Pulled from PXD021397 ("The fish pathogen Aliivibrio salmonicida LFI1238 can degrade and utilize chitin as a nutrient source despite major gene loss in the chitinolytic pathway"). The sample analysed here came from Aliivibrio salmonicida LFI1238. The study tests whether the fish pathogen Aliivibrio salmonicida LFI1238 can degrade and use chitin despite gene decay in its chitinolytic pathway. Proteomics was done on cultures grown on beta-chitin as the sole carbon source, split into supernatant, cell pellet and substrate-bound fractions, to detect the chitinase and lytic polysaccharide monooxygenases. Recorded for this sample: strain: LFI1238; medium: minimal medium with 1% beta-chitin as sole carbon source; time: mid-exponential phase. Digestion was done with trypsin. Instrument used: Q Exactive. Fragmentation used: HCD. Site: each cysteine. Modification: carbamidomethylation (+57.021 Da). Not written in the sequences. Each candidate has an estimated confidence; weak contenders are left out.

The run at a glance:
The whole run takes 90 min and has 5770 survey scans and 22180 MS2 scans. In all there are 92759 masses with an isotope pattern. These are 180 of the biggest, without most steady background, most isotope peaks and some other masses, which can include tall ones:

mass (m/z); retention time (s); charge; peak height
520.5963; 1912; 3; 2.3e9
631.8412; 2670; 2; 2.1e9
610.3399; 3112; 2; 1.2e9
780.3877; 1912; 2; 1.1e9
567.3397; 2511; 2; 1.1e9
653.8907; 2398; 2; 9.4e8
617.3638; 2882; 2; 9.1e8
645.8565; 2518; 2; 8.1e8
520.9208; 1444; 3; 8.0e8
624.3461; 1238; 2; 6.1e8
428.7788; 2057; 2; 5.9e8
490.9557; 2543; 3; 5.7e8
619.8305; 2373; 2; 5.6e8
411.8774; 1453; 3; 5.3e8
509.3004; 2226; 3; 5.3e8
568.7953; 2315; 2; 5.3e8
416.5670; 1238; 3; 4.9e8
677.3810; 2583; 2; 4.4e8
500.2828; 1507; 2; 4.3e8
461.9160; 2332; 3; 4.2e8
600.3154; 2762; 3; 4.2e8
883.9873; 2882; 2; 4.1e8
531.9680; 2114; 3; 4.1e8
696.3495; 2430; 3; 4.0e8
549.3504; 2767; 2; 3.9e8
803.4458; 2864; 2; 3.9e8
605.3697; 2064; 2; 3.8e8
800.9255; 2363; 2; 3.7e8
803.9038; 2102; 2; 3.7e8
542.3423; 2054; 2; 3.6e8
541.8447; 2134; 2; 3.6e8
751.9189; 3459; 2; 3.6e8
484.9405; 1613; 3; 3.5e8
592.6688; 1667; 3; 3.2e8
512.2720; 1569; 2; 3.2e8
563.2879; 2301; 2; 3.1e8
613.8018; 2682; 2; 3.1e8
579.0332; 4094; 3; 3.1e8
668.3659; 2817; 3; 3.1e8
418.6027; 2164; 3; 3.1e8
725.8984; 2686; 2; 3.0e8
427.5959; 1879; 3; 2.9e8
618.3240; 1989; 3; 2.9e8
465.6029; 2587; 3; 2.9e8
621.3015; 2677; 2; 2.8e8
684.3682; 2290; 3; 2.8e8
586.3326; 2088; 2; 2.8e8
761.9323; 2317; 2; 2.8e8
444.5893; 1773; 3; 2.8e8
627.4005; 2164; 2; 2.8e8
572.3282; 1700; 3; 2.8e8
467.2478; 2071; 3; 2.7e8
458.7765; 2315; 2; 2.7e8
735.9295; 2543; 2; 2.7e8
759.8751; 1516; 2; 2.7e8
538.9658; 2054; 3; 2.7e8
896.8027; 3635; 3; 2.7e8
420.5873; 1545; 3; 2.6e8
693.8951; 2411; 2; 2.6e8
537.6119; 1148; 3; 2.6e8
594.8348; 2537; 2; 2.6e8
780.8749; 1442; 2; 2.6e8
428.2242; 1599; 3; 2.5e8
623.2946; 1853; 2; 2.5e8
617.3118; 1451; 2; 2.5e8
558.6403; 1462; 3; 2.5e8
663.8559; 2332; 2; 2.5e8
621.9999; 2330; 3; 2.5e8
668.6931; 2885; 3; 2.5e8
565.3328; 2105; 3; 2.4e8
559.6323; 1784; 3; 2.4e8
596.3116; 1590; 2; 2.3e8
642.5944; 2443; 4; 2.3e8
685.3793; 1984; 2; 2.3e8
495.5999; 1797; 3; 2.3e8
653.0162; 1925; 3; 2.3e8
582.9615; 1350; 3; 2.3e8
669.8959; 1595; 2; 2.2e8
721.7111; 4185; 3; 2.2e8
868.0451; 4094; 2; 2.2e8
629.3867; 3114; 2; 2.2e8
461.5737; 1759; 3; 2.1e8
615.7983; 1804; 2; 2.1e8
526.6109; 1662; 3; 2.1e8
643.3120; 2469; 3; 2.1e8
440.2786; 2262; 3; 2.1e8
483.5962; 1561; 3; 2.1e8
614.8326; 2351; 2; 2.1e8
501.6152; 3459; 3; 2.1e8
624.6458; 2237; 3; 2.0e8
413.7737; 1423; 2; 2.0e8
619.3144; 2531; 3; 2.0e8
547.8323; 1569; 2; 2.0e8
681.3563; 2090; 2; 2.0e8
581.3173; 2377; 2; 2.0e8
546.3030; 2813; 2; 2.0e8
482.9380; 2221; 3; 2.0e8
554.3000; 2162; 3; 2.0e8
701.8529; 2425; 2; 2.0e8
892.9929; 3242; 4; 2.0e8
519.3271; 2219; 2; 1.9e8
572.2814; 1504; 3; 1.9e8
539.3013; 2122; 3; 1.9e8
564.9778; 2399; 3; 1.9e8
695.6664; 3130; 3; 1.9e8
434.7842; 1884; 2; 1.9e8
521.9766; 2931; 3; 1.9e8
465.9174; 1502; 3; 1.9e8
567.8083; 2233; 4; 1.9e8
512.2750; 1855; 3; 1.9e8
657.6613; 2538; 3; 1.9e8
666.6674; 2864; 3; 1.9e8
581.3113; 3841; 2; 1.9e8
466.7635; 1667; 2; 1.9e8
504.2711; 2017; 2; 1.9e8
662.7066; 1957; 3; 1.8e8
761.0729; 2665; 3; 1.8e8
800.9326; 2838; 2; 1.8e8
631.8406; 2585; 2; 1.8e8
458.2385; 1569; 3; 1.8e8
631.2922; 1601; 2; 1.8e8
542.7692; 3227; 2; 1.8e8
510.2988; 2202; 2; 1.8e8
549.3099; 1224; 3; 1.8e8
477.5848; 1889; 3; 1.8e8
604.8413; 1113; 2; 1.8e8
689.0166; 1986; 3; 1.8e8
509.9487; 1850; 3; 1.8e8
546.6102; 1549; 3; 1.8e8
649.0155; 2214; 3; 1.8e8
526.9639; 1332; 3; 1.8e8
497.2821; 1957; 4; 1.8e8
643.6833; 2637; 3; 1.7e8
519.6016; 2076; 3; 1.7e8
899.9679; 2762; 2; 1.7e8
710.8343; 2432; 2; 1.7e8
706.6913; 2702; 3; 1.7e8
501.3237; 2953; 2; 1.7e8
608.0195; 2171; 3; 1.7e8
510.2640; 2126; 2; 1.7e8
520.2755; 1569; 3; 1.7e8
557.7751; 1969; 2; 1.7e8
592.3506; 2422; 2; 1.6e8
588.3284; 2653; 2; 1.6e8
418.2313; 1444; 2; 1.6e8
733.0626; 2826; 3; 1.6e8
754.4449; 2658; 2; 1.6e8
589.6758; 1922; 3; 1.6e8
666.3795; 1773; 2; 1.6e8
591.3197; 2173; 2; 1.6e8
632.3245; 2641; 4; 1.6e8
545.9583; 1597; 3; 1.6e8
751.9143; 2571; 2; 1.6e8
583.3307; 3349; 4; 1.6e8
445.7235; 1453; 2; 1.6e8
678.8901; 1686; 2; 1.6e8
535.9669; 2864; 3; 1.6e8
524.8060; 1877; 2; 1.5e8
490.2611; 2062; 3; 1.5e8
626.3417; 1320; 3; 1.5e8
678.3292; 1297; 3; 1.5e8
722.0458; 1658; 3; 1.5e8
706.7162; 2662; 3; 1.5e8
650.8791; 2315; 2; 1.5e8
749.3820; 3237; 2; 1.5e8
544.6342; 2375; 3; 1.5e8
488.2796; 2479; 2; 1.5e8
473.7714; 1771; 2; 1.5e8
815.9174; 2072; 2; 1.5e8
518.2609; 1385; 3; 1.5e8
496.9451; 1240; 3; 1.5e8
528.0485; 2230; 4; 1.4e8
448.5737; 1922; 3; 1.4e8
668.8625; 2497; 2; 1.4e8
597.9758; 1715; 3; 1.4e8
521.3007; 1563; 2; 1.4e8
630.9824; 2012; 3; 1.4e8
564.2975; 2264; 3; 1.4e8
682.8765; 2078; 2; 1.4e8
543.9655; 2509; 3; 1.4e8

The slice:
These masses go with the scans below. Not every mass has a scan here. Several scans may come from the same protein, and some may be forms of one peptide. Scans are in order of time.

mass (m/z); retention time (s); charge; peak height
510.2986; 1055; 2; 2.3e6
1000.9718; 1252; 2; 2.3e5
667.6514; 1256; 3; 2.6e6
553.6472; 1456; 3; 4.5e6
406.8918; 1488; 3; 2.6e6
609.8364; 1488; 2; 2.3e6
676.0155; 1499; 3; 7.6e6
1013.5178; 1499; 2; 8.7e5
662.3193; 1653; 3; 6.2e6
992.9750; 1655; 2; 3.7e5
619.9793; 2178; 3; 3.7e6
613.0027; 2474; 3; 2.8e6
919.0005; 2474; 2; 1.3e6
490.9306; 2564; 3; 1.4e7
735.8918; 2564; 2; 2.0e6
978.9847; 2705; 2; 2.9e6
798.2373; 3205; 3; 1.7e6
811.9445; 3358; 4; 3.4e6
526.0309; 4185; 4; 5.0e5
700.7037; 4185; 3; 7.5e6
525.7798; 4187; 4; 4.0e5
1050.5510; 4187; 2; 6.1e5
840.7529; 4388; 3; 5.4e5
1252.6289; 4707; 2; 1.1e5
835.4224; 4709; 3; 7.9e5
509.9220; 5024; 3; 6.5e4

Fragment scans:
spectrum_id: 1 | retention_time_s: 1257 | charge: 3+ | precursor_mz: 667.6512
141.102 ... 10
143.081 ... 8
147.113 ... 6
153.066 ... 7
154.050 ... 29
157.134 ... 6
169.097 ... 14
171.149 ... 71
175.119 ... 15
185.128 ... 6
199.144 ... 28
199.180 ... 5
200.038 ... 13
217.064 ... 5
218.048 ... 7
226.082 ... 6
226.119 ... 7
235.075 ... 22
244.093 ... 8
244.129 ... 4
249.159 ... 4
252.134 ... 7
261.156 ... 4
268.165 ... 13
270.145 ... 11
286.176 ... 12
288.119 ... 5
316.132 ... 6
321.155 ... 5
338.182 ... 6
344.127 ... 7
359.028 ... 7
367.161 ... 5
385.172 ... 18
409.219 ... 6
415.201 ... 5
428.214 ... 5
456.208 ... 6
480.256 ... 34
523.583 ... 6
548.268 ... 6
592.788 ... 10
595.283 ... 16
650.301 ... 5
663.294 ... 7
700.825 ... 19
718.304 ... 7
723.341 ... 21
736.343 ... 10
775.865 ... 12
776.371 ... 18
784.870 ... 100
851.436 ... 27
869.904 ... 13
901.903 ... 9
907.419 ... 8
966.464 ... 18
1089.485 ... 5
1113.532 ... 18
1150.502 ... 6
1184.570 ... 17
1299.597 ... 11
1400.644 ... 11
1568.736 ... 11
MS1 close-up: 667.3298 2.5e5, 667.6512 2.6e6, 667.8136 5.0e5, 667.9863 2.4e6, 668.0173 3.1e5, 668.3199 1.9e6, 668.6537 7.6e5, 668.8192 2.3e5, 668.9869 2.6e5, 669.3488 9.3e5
Fragment matches:
ion	m/z
y(1)	175.12
y(2)	338.18
y(3)	409.22
y(4)	480.26
y(5)	595.28
y(6)	723.34
y(7)	851.44
y(8)	966.46
y(9)	1113.53
y(10)	1184.57
y(10)++	592.79
y(11)	1299.60
y(11)++	650.30
y(12)	1400.64
y(12)++	700.83
y(13)++	736.34
y(14)	1568.74
y(14)++	784.87
y(16)++	901.90
b(2)	199.14
b(3)	286.18
b(11)	1150.50
y(2)-NH3	321.16
y(9)-H2O++	548.27
y(14)-H2O++	775.87
y(16)-CH4SO++	869.90
b(3)-H2O	268.17
b(4)-H2O	415.20
a(2)	171.15
internal PA-CO	141.10
internal AA	143.08
internal PA	169.10
internal SM(ox)-H2O	217.06
internal SM(ox)	235.08
internal QD	244.09
internal DK	244.13
internal PAT-H2O	252.13
internal PAT	270.15
internal ATD	288.12
internal M(ox)PA	316.13
internal PATD	385.17
internal PATDA	456.21
y(14)-H2O++ 13C	776.37
What it could be:
* VVSM(ox)PATDAFDKQDAAYR | 99%
Source protein: Transketolase (tktA, B6ERE1)

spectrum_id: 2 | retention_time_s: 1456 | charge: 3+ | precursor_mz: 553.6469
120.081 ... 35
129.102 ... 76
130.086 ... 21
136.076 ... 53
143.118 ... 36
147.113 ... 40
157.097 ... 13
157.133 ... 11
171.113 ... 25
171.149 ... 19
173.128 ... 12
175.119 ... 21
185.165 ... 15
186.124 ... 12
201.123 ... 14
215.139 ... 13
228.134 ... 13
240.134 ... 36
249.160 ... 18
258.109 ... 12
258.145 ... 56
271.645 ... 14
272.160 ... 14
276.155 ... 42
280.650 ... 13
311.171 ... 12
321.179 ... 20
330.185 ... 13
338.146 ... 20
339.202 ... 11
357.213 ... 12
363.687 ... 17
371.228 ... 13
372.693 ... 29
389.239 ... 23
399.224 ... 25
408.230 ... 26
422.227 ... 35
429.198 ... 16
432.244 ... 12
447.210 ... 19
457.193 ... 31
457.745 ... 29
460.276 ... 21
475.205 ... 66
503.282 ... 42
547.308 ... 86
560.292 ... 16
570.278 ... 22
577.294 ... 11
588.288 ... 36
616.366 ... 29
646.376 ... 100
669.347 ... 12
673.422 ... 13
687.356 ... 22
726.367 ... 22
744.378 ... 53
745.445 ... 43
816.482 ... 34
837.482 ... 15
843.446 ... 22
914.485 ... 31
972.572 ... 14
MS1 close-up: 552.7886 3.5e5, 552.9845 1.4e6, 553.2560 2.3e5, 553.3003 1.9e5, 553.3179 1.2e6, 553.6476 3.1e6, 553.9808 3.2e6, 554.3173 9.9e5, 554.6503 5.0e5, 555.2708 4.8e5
Fragment matches:
ion	m/z
y(1)	147.11
y(2)	276.16
y(3)	389.24
y(4)	460.28
y(5)	547.31
y(6)	646.38
y(7)	745.45
y(8)	816.48
y(10)	972.57
b(3)	338.15
b(4)	475.21
b(5)	588.29
b(6)	687.36
b(7)	744.38
b(7)++	372.69
b(8)	843.45
b(8)++	422.23
b(9)	914.49
b(9)++	457.75
y(1)-H2O	129.10
y(1)-NH3	130.09
y(2)-H2O	258.15
y(3)-H2O	371.23
b(4)-H2O	457.19
b(5)-H2O	570.28
b(6)-H2O	669.35
b(7)-H2O	726.37
b(7)-H2O++	363.69
a(4)	447.21
a(5)	560.29
internal VA-CO	143.12
internal VG	157.10
internal VA	171.11
internal GVA	228.13
internal SAI	272.16
internal AVVS	357.21
What it could be:
* EAHHIVGVAVVSAIEK | 99%
Source protein: Argininosuccinate lyase (argHA, B6EM31)

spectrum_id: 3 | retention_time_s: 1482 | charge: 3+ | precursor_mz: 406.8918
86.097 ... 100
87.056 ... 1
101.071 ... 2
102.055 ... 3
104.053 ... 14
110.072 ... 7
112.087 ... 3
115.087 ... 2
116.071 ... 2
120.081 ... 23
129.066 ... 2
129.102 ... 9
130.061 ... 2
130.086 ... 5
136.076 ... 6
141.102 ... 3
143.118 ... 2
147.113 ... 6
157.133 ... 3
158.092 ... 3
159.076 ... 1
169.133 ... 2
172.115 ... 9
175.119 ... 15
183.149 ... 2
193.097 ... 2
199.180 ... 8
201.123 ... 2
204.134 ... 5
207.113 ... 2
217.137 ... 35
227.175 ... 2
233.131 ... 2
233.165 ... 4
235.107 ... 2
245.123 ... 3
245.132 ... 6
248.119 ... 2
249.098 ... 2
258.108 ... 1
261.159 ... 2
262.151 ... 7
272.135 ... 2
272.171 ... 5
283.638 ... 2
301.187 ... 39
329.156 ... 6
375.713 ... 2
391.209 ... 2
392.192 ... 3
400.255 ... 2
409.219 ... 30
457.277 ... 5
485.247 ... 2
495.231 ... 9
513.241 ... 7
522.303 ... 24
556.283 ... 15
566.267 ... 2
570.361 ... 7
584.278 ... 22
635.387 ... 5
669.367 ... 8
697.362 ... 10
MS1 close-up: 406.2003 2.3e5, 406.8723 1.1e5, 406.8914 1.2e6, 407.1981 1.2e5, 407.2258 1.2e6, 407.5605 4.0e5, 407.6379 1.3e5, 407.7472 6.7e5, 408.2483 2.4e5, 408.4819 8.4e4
Fragment matches:
ion	m/z
y(1)	175.12
y(2)	262.15
y(3)	409.22
y(4)	522.30
y(5)	635.39
b(2)	272.14
b(3)	329.16
b(5)	513.24
b(6)	584.28
b(7)	697.36
y(1)-NH3	158.09
y(2)-NH3	245.12
y(3)-H2O	391.21
y(3)-NH3	392.19
b(5)-H2O	495.23
b(5)-H2O++	248.12
b(6)-H2O	566.27
b(6)-H2O++	283.64
a(5)	485.25
a(6)	556.28
a(7)	669.37
internal SA	159.08
internal LI-CO	199.18
internal FS-CO	207.11
internal LI	227.18
internal IF-CO	233.17
internal FS	235.11
internal IF	261.16
imm(L/I)	86.10
imm(R-NH3)	112.09
imm(F)	120.08
What it could be:
* RDGPSALIFSR | 99%
Source protein: Transketolase (tktA, B6ERE1)

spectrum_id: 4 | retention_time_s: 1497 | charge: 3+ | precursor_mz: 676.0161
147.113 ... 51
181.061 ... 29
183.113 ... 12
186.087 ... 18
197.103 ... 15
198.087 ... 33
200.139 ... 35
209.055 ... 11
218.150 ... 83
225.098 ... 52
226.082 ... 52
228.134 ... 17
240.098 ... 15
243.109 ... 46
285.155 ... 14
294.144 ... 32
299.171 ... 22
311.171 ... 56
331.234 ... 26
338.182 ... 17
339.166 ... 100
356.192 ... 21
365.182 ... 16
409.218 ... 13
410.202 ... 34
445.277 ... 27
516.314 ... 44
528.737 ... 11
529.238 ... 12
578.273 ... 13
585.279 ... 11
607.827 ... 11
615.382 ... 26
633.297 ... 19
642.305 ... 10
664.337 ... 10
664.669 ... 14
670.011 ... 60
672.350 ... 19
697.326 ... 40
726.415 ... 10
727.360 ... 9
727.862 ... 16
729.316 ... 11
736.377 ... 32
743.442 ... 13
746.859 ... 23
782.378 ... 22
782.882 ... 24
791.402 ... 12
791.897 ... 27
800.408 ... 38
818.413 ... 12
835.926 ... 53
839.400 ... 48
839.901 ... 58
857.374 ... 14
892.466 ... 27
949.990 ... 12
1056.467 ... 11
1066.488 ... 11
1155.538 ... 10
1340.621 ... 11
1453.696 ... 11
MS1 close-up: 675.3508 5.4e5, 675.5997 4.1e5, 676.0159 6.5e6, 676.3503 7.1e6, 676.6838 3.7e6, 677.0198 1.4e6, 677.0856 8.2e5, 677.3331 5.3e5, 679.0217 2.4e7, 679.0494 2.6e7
Fragment matches:
ion	m/z
y(1)	147.11
y(2)	218.15
y(3)	331.23
y(4)	445.28
y(5)	516.31
y(6)	615.38
y(7)	743.44
y(11)++	607.83
y(12)++	672.35
y(13)++	736.38
y(14)++	800.41
y(15)++	835.93
y(16)++	892.47
b(2)	243.11
b(3)	356.19
b(11)++	642.31
y(2)-H2O	200.14
y(7)-NH3	726.42
y(13)-NH3++	727.86
y(14)-H2O++	791.40
y(14)-NH3++	791.90
b(2)-H2O	225.10
b(2)-NH3	226.08
b(3)-H2O	338.18
b(3)-NH3	339.17
b(4)-H2O	409.22
b(4)-NH3	410.20
b(9)-NH3	1066.49
b(11)-H2O++	633.30
b(12)-H2O++	697.33
b(13)-H2O++	746.86
b(14)-H2O++	782.38
b(15)-H2O++	839.40
precursor-H2O+++	670.01
internal AN	186.09
internal NL	228.13
internal VAN	285.16
internal NLA	299.17
internal QERD	529.24
b(14)-H2O++ 13C	782.88
b(15)-H2O++ 13C	839.90
What it could be:
* QNLAQQERDAEQVANIAK | 99%
Source protein: Transketolase (tktA, B6ERE1)

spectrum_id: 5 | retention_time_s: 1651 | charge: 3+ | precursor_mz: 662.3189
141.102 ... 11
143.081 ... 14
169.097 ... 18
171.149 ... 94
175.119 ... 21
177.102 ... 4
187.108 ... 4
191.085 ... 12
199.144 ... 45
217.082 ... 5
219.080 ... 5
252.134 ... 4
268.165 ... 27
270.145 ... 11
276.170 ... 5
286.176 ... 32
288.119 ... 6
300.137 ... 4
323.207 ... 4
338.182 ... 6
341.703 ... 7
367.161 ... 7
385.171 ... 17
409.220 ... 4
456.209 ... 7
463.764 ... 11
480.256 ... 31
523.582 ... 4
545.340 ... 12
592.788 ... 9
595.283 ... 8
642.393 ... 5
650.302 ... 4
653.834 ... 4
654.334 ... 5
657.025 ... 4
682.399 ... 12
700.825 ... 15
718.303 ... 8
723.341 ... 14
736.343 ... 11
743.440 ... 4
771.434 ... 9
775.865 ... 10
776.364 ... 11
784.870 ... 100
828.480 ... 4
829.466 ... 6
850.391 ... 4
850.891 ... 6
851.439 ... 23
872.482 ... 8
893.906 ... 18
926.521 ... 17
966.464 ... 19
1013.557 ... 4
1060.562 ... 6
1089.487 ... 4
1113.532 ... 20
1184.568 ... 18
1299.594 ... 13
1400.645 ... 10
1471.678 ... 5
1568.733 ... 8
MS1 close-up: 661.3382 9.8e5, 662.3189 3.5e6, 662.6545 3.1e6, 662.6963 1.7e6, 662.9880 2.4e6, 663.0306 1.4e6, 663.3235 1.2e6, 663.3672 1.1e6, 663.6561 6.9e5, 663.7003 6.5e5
Relative to scan 1, the neutral mass is about 16.00 Da lighter. Shared peaks include that scan's y(10)++, y(11), y(11)++, y(12), y(12)++, y(13)++, y(14) and y(14)++. Shifted by that mass, divided by the ion's charge: scan 1's y(16)++ to 893.91.
Fragment matches:
ion	m/z
y(1)	175.12
y(2)	338.18
y(3)	409.22
y(4)	480.26
y(5)	595.28
y(6)	723.34
y(7)	851.44
y(8)	966.46
y(9)	1113.53
y(10)	1184.57
y(10)++	592.79
y(11)	1299.59
y(11)++	650.30
y(12)	1400.65
y(12)++	700.83
y(13)	1471.68
y(13)++	736.34
y(14)	1568.73
y(14)++	784.87
y(15)++	850.39
y(16)++	893.91
b(2)	199.14
b(3)	286.18
y(14)-H2O++	775.87
y(14)-NH3++	776.36
b(3)-H2O	268.17
a(2)	171.15
internal PA-CO	141.10
internal AA	143.08
internal PA	169.10
internal VS	187.11
internal SM-CO	191.09
internal TD	217.08
internal SM	219.08
internal PAT-H2O	252.13
internal PAT	270.15
internal ATD	288.12
internal MPA	300.14
internal PATD	385.17
internal PATDA	456.21
y(15)++ 13C	850.89
What it could be:
* VVSMPATDAFDKQDAAYR | 99%
Source protein: Transketolase (tktA, B6ERE1)
Further peaks fit a co-eluting peptide: RAISLTTETSPFHSIAVR, 3+, precursor 662.70. Ions: y(5) 545.34, b(6) 642.39, y(6) 682.40, b(7) 743.44, y(7) 829.47, b(8) 872.48, y(8) 926.52, y(9) 1013.56, b(10) 1060.56

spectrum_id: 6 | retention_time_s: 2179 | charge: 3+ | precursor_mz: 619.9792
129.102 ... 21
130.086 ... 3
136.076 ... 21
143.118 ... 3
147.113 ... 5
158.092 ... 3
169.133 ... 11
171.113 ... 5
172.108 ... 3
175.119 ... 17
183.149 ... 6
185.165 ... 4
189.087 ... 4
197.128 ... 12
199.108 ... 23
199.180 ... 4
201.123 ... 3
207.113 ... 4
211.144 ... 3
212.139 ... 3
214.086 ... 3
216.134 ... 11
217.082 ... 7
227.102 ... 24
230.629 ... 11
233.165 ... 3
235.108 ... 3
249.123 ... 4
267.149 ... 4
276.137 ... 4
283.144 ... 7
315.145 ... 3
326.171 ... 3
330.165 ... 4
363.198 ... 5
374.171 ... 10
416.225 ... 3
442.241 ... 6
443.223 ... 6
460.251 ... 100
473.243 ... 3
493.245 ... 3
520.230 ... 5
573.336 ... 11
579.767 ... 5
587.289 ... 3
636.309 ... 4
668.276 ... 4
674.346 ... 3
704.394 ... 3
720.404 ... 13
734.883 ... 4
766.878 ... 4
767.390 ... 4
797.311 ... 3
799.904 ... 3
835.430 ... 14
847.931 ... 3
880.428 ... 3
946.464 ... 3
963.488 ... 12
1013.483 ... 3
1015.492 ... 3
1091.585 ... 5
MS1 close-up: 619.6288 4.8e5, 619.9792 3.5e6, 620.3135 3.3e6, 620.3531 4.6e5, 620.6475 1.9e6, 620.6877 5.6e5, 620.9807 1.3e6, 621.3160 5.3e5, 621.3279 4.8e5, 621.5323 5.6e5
Fragment matches:
ion	m/z
y(1)	175.12
y(3)	363.20
y(4)	460.25
y(4)++	230.63
y(5)	573.34
y(6)	720.40
y(7)	835.43
y(8)	963.49
y(9)	1091.59
y(12)++	766.88
b(2)	197.13
b(3)	326.17
b(4)	473.24
y(1)-NH3	158.09
y(4)-H2O	442.24
y(4)-NH3	443.22
y(8)-NH3	946.46
y(12)-CH4SO++	734.88
a(2)	169.13
internal PT-CO	171.11
internal IP-CO	183.15
internal TS	189.09
internal PT	199.11
internal IP	211.14
internal PE	227.10
internal M(ox)K	276.14
internal PEF	374.17
internal PEFFM(ox)	668.28
What it could be:
* VPEFFM(ox)KQDFIPTSR | 99%
Source protein: Argininosuccinate lyase (argHA, B6EM31)

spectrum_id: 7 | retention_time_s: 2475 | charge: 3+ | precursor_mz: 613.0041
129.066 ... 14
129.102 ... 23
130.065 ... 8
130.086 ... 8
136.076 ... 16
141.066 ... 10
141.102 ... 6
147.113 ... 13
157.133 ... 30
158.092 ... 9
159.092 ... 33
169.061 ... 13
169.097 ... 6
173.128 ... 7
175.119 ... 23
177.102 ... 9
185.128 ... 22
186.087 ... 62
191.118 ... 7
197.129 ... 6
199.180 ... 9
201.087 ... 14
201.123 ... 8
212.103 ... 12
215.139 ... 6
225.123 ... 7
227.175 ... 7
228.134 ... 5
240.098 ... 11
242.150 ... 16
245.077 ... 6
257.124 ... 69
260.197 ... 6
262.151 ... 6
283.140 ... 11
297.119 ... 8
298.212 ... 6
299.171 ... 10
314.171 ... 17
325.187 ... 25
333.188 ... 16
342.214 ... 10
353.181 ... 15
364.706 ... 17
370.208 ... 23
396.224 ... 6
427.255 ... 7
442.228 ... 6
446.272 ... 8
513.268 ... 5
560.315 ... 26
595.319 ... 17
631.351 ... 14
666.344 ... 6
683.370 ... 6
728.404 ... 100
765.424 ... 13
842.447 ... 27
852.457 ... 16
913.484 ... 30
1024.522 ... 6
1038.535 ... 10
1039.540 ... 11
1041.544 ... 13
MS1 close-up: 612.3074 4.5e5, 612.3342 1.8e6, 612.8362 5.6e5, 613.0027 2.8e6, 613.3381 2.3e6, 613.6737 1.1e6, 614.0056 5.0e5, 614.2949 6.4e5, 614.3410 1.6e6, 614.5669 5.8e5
Fragment matches:
ion	m/z
y(1)	175.12
y(2)	262.15
y(3)	333.19
y(4)	446.27
y(5)	560.32
y(6)	631.35
y(7)	728.40
y(7)++	364.71
y(8)	842.45
y(9)	913.48
y(10)	1041.54
b(2)	186.09
b(3)	257.12
b(4)	370.21
b(7)	683.37
y(10)-NH3	1024.52
b(2)-NH3	169.06
b(3)-NH3	240.10
b(4)-NH3	353.18
b(7)-NH3	666.34
a(2)	158.09
a(4)	342.21
internal PA-CO	141.10
internal PA	169.10
internal II-CO	199.18
internal AE	201.09
internal NP	212.10
internal II	227.18
internal NI	228.13
internal LQ	242.15
internal ANP	283.14
internal AII	298.21
internal NAI	299.17
internal IAE	314.17
internal PANI	396.22
internal IIAE	427.26
internal AELQ	442.23
What it could be:
* ANAIIAELQANPANIASR | 99%
Source protein: Transketolase (tktA, B6ERE1)
Further peaks fit a co-eluting peptide: AIWSGIGYSLR, 2+, precursor 611.83. Ions: b(2) 185.13, y(5) 595.32, y(7) 765.42, y(8) 852.46, y(9) 1038.54

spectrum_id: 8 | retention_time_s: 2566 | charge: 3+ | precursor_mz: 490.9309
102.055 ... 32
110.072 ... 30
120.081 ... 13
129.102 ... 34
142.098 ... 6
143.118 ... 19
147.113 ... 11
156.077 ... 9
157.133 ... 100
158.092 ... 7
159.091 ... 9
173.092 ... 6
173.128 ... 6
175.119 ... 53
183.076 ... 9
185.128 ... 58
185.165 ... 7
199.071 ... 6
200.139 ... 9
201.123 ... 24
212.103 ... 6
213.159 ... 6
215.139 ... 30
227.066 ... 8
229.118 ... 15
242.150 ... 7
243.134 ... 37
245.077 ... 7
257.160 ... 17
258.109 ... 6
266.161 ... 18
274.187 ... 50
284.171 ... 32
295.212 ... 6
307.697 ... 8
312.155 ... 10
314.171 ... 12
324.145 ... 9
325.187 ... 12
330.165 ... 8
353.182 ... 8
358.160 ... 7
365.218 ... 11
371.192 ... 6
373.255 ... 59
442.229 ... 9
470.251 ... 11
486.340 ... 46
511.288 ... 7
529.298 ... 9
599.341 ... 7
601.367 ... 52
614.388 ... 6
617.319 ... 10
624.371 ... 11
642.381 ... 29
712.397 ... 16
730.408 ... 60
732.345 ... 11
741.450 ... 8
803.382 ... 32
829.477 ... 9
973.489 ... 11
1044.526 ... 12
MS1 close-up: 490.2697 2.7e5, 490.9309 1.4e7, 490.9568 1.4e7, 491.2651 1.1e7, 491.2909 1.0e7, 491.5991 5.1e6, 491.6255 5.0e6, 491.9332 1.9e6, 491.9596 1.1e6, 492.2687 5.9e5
Fragment matches:
ion	m/z
y(1)	147.11
y(2)	284.17
y(3)	470.25
y(4)	617.32
y(5)	732.35
y(6)	803.38
y(8)	973.49
y(9)	1044.53
b(2)	185.13
y(1)-H2O	129.10
y(2)-H2O	266.16
y(5)-NH3++	358.16
a(2)	157.13
internal AGI	242.15
internal EAG	258.11
internal AIE	314.17
internal IEAG	371.19
imm(E)	102.06
imm(H)	110.07
imm(F)	120.08
imm(W)	159.09
What it could be:
* IAIEAGIADFWHK | 99%
Source protein: Transketolase (tktA, B6ERE1)
Further peaks fit a co-eluting peptide: AKLESLVEDLVVR, 3+, precursor 490.96. Ions: y(1) 175.12, b(2) 200.14, y(2) 274.19, y(3) 373.26, y(4) 486.34, b(5) 529.30, y(5) 601.37, b(6) 642.38, y(6) 730.41, b(7) 741.45, y(7) 829.48

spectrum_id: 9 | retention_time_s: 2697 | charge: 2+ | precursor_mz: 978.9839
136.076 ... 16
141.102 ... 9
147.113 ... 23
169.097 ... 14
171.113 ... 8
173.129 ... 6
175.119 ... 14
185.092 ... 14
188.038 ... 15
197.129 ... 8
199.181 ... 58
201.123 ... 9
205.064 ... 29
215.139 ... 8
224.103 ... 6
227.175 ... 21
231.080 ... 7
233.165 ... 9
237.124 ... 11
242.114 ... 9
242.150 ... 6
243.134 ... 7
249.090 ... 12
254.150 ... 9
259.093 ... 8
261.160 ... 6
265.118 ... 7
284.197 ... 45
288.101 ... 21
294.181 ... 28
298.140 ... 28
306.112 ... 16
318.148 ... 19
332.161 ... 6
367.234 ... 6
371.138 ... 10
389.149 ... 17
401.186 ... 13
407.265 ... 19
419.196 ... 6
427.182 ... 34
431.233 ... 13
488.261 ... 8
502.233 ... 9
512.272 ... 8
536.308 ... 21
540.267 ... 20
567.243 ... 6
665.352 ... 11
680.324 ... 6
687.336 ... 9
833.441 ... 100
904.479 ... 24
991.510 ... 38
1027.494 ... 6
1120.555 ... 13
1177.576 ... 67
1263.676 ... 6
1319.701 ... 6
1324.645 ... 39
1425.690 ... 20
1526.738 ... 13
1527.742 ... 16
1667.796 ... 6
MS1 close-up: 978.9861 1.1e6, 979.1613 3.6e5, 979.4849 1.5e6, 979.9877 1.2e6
Fragment matches:
ion	m/z
y(1)	147.11
y(2)	294.18
y(3)	407.27
y(4)	536.31
y(5)	665.35
y(7)	833.44
y(8)	904.48
y(9)	991.51
y(10)	1120.56
y(11)	1177.58
y(12)	1324.65
y(13)	1425.69
y(14)	1526.74
b(2)	227.18
b(3)	284.20
b(4)	431.23
b(4)-CH4SO	367.23
a(2)	199.18
internal AP-CO	141.10
internal AP	169.10
internal IG	171.11
internal GM(ox)	205.06
internal EL-CO	215.14
internal M(ox)T-H2O	231.08
internal LF-CO	233.17
internal EL	243.13
internal M(ox)T	249.09
internal EE	259.09
internal LF	261.16
internal GM(ox)T-H2O	288.10
internal PAE	298.14
internal GM(ox)T	306.11
internal IGM(ox)	318.15
internal IGM(ox)T	419.20
internal PAEE	427.18
internal PAEEL	540.27
internal PAEELF	687.34
y(14) 13C	1527.74
What it could be:
* IIGM(ox)TTFGESAPAEELFK | 99%
Source protein: Transketolase (tktA, B6ERE1)

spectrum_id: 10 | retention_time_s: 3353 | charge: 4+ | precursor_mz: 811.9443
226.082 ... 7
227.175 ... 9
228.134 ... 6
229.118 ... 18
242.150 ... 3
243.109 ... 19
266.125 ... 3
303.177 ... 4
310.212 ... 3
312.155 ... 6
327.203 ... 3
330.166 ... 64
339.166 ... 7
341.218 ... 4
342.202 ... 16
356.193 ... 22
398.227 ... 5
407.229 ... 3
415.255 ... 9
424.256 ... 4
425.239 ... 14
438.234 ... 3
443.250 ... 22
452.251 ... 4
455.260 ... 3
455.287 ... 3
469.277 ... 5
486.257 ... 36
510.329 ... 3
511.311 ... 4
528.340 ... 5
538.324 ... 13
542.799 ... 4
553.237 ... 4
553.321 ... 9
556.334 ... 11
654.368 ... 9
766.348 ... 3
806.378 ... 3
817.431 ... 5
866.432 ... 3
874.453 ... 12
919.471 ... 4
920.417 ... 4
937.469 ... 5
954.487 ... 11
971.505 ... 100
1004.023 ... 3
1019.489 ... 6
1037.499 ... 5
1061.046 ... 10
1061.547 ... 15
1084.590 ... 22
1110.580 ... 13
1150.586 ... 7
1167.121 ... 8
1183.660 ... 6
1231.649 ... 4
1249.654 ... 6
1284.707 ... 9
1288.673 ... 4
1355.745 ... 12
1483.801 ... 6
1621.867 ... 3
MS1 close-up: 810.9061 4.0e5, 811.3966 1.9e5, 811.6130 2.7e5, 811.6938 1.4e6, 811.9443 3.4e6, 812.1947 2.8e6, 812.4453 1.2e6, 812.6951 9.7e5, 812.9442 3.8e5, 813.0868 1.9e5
Fragment matches:
ion	m/z
y(2)	303.18
y(4)	553.32
y(5)	654.37
y(6)	817.43
y(7)	874.45
y(8)	971.51
y(8)++	486.26
y(9)	1084.59
y(9)++	542.80
y(10)	1183.66
y(11)	1284.71
y(12)	1355.75
y(13)	1483.80
y(17)++	954.49
y(18)++	1004.02
y(19)++	1061.05
y(20)++	1110.58
y(21)++	1167.12
b(3)	330.17
b(4)	443.25
b(5)	556.33
b(3)-H2O	312.16
b(4)-H2O	425.24
b(5)-H2O	538.32
a(4)	415.26
a(5)	528.34
internal LL	227.18
internal LN	228.13
internal LD	229.12
internal QL	242.15
internal NQ	243.11
internal HQ	266.13
internal VLP	310.21
internal LVN	327.20
internal LLN	341.22
internal LDL	342.20
internal LNQ	356.19
internal NQLV	455.26
internal LDLL	455.29
internal LLNQ	469.28
y(19)++ 13C	1061.55
What it could be:
* TLDLLLNQLVNVASEHQATVLPGYTHLQR selected as M+1 | 90%
Source protein: Argininosuccinate lyase (argHA, B6EM31)

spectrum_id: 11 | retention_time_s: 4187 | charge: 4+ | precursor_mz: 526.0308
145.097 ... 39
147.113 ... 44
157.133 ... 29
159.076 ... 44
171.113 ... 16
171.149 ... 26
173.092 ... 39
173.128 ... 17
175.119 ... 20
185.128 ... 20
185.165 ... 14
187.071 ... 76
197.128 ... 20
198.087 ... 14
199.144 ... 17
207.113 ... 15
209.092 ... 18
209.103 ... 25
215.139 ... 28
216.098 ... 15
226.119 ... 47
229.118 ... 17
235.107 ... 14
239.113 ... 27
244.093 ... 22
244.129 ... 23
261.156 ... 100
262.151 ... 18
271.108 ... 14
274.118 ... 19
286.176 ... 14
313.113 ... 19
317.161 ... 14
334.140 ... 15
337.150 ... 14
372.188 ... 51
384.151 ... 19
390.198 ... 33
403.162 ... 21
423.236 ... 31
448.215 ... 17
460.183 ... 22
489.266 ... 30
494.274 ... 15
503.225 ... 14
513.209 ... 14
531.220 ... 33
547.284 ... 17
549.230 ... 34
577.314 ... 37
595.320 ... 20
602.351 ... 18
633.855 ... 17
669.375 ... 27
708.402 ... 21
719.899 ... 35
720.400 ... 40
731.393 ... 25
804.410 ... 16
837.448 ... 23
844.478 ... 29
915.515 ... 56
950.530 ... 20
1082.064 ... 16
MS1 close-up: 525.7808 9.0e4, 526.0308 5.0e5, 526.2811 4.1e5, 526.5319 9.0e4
Fragment matches:
ion	m/z
y(1)	147.11
y(2)	261.16
y(3)	390.20
y(4)	489.27
y(5)	602.35
y(6)	731.39
y(7)	844.48
y(8)	915.52
y(10)++	577.31
y(11)++	633.86
y(12)++	669.38
y(13)++	719.90
b(2)	187.07
b(6)	549.23
y(2)-NH3	244.13
y(3)-H2O	372.19
b(5)-H2O	384.15
b(6)-H2O	531.22
a(2)	159.08
internal TA-CO	145.10
internal AL-CO	157.13
internal TA	173.09
internal AL	185.13
internal IT-H2O	197.13
internal AGS-H2O	198.09
internal SF-CO	207.11
internal HA	209.10
internal IT	215.14
internal AGS	216.10
internal VE	229.12
internal SF	235.11
internal TH	239.11
internal EN	244.09
internal ITA	286.18
internal ALTH	423.24
y(13)++ 13C	720.40
What it could be:
* ADAGSFITALTHAIELVENK selected as M+1 | 99%
Source protein: 4-hydroxythreonine-4-phosphate dehydrogenase (pdxA, B6EL49)

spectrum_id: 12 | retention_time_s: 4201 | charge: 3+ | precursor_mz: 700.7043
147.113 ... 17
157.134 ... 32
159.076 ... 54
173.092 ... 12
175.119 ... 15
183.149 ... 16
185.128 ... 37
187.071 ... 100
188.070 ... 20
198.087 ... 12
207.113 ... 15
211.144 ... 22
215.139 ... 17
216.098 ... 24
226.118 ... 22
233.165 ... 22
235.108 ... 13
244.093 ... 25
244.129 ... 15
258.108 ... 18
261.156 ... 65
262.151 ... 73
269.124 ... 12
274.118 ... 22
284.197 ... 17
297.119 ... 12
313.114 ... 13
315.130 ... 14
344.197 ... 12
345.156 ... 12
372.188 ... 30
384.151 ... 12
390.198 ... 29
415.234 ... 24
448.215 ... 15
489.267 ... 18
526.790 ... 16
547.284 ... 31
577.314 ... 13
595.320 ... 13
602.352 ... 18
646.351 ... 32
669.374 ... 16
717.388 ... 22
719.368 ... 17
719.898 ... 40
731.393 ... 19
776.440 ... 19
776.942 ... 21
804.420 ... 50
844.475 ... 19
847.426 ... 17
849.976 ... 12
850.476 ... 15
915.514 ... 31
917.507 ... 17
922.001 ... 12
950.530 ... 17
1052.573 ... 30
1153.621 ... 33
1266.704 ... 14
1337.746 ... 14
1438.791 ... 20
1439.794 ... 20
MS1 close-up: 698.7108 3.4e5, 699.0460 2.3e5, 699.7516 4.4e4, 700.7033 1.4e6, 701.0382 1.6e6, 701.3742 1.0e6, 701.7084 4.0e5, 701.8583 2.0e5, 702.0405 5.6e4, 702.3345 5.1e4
Fragment matches:
ion	m/z
y(1)	147.11
y(2)	261.16
y(3)	390.20
y(4)	489.27
y(5)	602.35
y(6)	731.39
y(7)	844.48
y(8)	915.51
y(9)	1052.57
y(9)++	526.79
y(10)	1153.62
y(10)++	577.31
y(11)	1266.70
y(12)	1337.75
y(12)++	669.37
y(13)	1438.79
y(13)++	719.90
y(14)++	776.44
y(15)++	849.98
y(17)++	922.00
b(2)	187.07
b(3)	258.11
b(4)	315.13
y(2)-NH3	244.13
y(3)-H2O	372.19
b(4)-H2O	297.12
b(5)-H2O	384.15
a(2)	159.08
internal AL-CO	157.13
internal TA	173.09
internal AL	185.13
internal AGS-H2O	198.09
internal SF-CO	207.11
internal IT	215.14
internal AGS	216.10
internal SF	235.11
internal EN	244.09
y(14)++ 13C	776.94
y(15)++ 13C	850.48
y(13) 13C	1439.79
What it could be:
* ADAGSFITALTHAIELVENK | 99%
Source protein: 4-hydroxythreonine-4-phosphate dehydrogenase (pdxA, B6EL49)

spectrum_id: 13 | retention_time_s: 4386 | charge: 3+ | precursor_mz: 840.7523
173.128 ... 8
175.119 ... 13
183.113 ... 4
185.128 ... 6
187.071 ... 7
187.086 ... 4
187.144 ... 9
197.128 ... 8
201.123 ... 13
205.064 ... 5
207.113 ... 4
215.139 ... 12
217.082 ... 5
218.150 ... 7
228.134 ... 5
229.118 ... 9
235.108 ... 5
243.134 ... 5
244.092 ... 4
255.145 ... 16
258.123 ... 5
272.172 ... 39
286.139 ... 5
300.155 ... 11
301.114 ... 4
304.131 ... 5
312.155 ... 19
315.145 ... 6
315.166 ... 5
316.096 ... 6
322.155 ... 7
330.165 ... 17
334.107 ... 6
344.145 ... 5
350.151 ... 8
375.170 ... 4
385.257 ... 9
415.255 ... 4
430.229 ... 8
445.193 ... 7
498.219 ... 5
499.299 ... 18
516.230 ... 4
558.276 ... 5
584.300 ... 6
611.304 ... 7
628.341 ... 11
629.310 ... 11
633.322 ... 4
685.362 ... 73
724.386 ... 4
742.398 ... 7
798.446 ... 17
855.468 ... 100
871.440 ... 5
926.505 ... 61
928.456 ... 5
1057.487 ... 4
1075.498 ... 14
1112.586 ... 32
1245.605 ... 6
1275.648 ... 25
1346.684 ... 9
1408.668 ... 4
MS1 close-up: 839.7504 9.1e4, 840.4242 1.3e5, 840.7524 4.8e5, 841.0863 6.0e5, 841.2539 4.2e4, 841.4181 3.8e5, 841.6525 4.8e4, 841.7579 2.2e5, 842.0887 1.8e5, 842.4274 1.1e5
Fragment matches:
ion	m/z
y(1)	175.12
y(2)	272.17
y(3)	385.26
y(4)	499.30
y(5)	628.34
y(6)	685.36
y(7)	798.45
y(8)	855.47
y(9)	926.51
y(10)	1112.59
y(11)	1275.65
y(12)	1346.68
b(2)	215.14
b(3)	330.17
b(5)	558.28
b(6)	629.31
b(7)	742.40
b(8)	871.44
b(9)	928.46
b(10)	1075.50
b(12)	1245.61
b(13)	1408.67
y(2)-NH3	255.15
b(2)-H2O	197.13
b(3)-H2O	312.16
b(6)-H2O	611.30
b(7)-H2O	724.39
b(10)-H2O	1057.49
a(2)	187.14
internal AL	185.13
internal DA	187.07
internal DL-CO	201.12
internal GM(ox)	205.06
internal AY-CO	207.11
internal TD	217.08
internal NL	228.13
internal DL	229.12
internal AY	235.11
internal LE	243.13
internal EN	244.09
internal WA	258.12
internal LDA	300.16
internal GEN	301.11
internal GM(ox)V	304.13
internal WAG	315.15
internal EGM(ox)-H2O	316.10
internal YW-CO	322.16
internal EGM(ox)	334.11
internal DLD	344.15
internal YW	350.15
internal GM(ox)VA	375.17
internal TDLD	445.19
What it could be:
* LTDLDALEGM(ox)VAYWAGLGENLPR | 99%
Source protein: Argininosuccinate lyase (argHA, B6EM31)

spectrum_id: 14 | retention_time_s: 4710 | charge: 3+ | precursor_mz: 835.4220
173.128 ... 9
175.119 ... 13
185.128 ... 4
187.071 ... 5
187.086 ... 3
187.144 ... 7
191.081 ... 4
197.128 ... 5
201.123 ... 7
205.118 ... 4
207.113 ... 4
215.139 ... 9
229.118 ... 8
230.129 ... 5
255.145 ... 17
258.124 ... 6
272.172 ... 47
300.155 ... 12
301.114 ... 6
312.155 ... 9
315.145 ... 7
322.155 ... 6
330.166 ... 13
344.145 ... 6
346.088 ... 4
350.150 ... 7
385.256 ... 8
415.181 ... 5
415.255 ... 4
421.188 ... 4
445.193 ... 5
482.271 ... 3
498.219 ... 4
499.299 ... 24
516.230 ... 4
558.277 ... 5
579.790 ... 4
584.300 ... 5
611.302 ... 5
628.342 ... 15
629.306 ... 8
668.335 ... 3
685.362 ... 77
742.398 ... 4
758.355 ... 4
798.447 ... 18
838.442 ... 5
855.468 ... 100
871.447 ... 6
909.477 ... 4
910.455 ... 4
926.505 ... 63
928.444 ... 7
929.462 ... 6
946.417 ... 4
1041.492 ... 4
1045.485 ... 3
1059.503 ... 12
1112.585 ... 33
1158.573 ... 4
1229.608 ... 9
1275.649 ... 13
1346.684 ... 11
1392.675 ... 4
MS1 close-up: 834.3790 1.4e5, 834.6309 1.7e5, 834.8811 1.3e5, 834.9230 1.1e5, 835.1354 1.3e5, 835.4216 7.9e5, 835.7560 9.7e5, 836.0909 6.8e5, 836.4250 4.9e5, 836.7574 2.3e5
Compared with scan 13, this peptide measures about 15.99 Da lighter. Shared peaks include scan 13's y(5), y(6), y(7), y(8), y(9), y(10), y(11) and y(12). Moved by the same mass: that scan's b(10) to 1059.50, b(12) to 1229.61, b(13) to 1392.68.
Fragment matches:
ion	m/z
y(1)	175.12
y(2)	272.17
y(3)	385.26
y(4)	499.30
y(5)	628.34
y(6)	685.36
y(7)	798.45
y(8)	855.47
y(9)	926.51
y(10)	1112.59
y(11)	1275.65
y(12)	1346.68
b(2)	215.14
b(3)	330.17
b(5)	558.28
b(7)	742.40
b(8)	871.45
b(10)	1059.50
b(11)	1158.57
b(12)	1229.61
b(13)	1392.68
y(2)-NH3	255.15
y(4)-NH3	482.27
y(6)-NH3	668.34
y(8)-NH3	838.44
y(9)-NH3	909.48
y(17)-H2O++	929.46
b(2)-H2O	197.13
b(3)-H2O	312.16
b(6)-H2O	611.30
b(9)-H2O	910.46
b(10)-H2O	1041.49
a(2)	187.14
internal AL	185.13
internal DA	187.07
internal DL-CO	201.12
internal DL	229.12
internal WA-CO	230.13
internal WA	258.12
internal LDA	300.16
internal GEN	301.11
internal WAG	315.15
internal YW-CO	322.16
internal DLD	344.15
internal YW	350.15
internal DLDA	415.18
internal AYW	421.19
internal TDLD	445.19
What it could be:
* LTDLDALEGMVAYWAGLGENLPR | 99%
Source protein: Argininosuccinate lyase (argHA, B6EM31)

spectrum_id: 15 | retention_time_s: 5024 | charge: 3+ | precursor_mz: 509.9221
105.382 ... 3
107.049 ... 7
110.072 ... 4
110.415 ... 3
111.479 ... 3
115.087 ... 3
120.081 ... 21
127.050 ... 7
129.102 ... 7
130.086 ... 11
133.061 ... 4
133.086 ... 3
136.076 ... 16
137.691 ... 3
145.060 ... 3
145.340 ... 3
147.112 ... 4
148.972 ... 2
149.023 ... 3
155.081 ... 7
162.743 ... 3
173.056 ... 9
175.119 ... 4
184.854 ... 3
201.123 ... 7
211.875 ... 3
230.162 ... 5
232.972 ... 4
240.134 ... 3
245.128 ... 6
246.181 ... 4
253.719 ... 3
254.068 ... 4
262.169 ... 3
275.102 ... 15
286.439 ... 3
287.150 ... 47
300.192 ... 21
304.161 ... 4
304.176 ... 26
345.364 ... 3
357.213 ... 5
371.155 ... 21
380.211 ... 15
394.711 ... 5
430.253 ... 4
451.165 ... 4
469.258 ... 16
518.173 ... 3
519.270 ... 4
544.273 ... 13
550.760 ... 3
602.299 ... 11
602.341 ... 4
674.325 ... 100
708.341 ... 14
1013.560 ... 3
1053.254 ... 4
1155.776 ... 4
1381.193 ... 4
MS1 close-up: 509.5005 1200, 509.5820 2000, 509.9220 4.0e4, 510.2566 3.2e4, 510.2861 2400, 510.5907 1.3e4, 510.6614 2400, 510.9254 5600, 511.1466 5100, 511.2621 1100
Fragment matches: none
What it could be: none found

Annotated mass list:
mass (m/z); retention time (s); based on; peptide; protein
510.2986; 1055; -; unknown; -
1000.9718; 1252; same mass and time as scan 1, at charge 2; VVSM(ox)PATDAFDKQDAAYR; tktA
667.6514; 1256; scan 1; VVSM(ox)PATDAFDKQDAAYR; tktA
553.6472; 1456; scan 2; EAHHIVGVAVVSAIEK; argHA
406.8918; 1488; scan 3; RDGPSALIFSR; tktA
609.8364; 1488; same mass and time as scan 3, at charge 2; RDGPSALIFSR; tktA
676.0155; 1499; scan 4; QNLAQQERDAEQVANIAK; tktA
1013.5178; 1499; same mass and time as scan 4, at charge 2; QNLAQQERDAEQVANIAK; tktA
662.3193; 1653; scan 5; VVSMPATDAFDKQDAAYR; tktA
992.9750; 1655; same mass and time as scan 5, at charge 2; VVSMPATDAFDKQDAAYR; tktA
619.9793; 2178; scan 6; VPEFFM(ox)KQDFIPTSR; argHA
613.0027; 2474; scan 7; ANAIIAELQANPANIASR; tktA
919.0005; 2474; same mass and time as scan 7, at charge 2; ANAIIAELQANPANIASR; tktA
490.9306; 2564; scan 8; IAIEAGIADFWHK; tktA
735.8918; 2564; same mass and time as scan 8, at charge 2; IAIEAGIADFWHK; tktA
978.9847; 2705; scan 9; IIGM(ox)TTFGESAPAEELFK; tktA
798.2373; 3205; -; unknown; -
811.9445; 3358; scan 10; TLDLLLNQLVNVASEHQATVLPGYTHLQR selected as M+1; argHA
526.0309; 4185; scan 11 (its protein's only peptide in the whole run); ADAGSFITALTHAIELVENK selected as M+1; pdxA (rests on one peptide)
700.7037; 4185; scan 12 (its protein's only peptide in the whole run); ADAGSFITALTHAIELVENK; pdxA (rests on one peptide)
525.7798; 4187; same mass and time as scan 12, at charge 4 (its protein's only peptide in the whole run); ADAGSFITALTHAIELVENK; pdxA (rests on one peptide)
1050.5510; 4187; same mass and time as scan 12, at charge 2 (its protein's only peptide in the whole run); ADAGSFITALTHAIELVENK; pdxA (rests on one peptide)
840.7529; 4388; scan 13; LTDLDALEGM(ox)VAYWAGLGENLPR; argHA
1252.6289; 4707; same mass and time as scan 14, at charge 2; LTDLDALEGMVAYWAGLGENLPR; argHA
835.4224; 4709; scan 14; LTDLDALEGMVAYWAGLGENLPR; argHA
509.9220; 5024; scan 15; unknown; -

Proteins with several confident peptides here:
- Scans 1, 3, 4, 5, 7, 8 and 9: 6 peptides of Transketolase (tktA, B6ERE1). These scans cover residues 339-356, 509-537, 579-596, 608-620 and 628-645 of its 663 residues.
- Scans 2, 6, 10, 13 and 14: 4 peptides of Argininosuccinate lyase (argHA, B6EM31). These scans cover residues 131-159, 383-398, 471-493 and 570-584 of its 624 residues.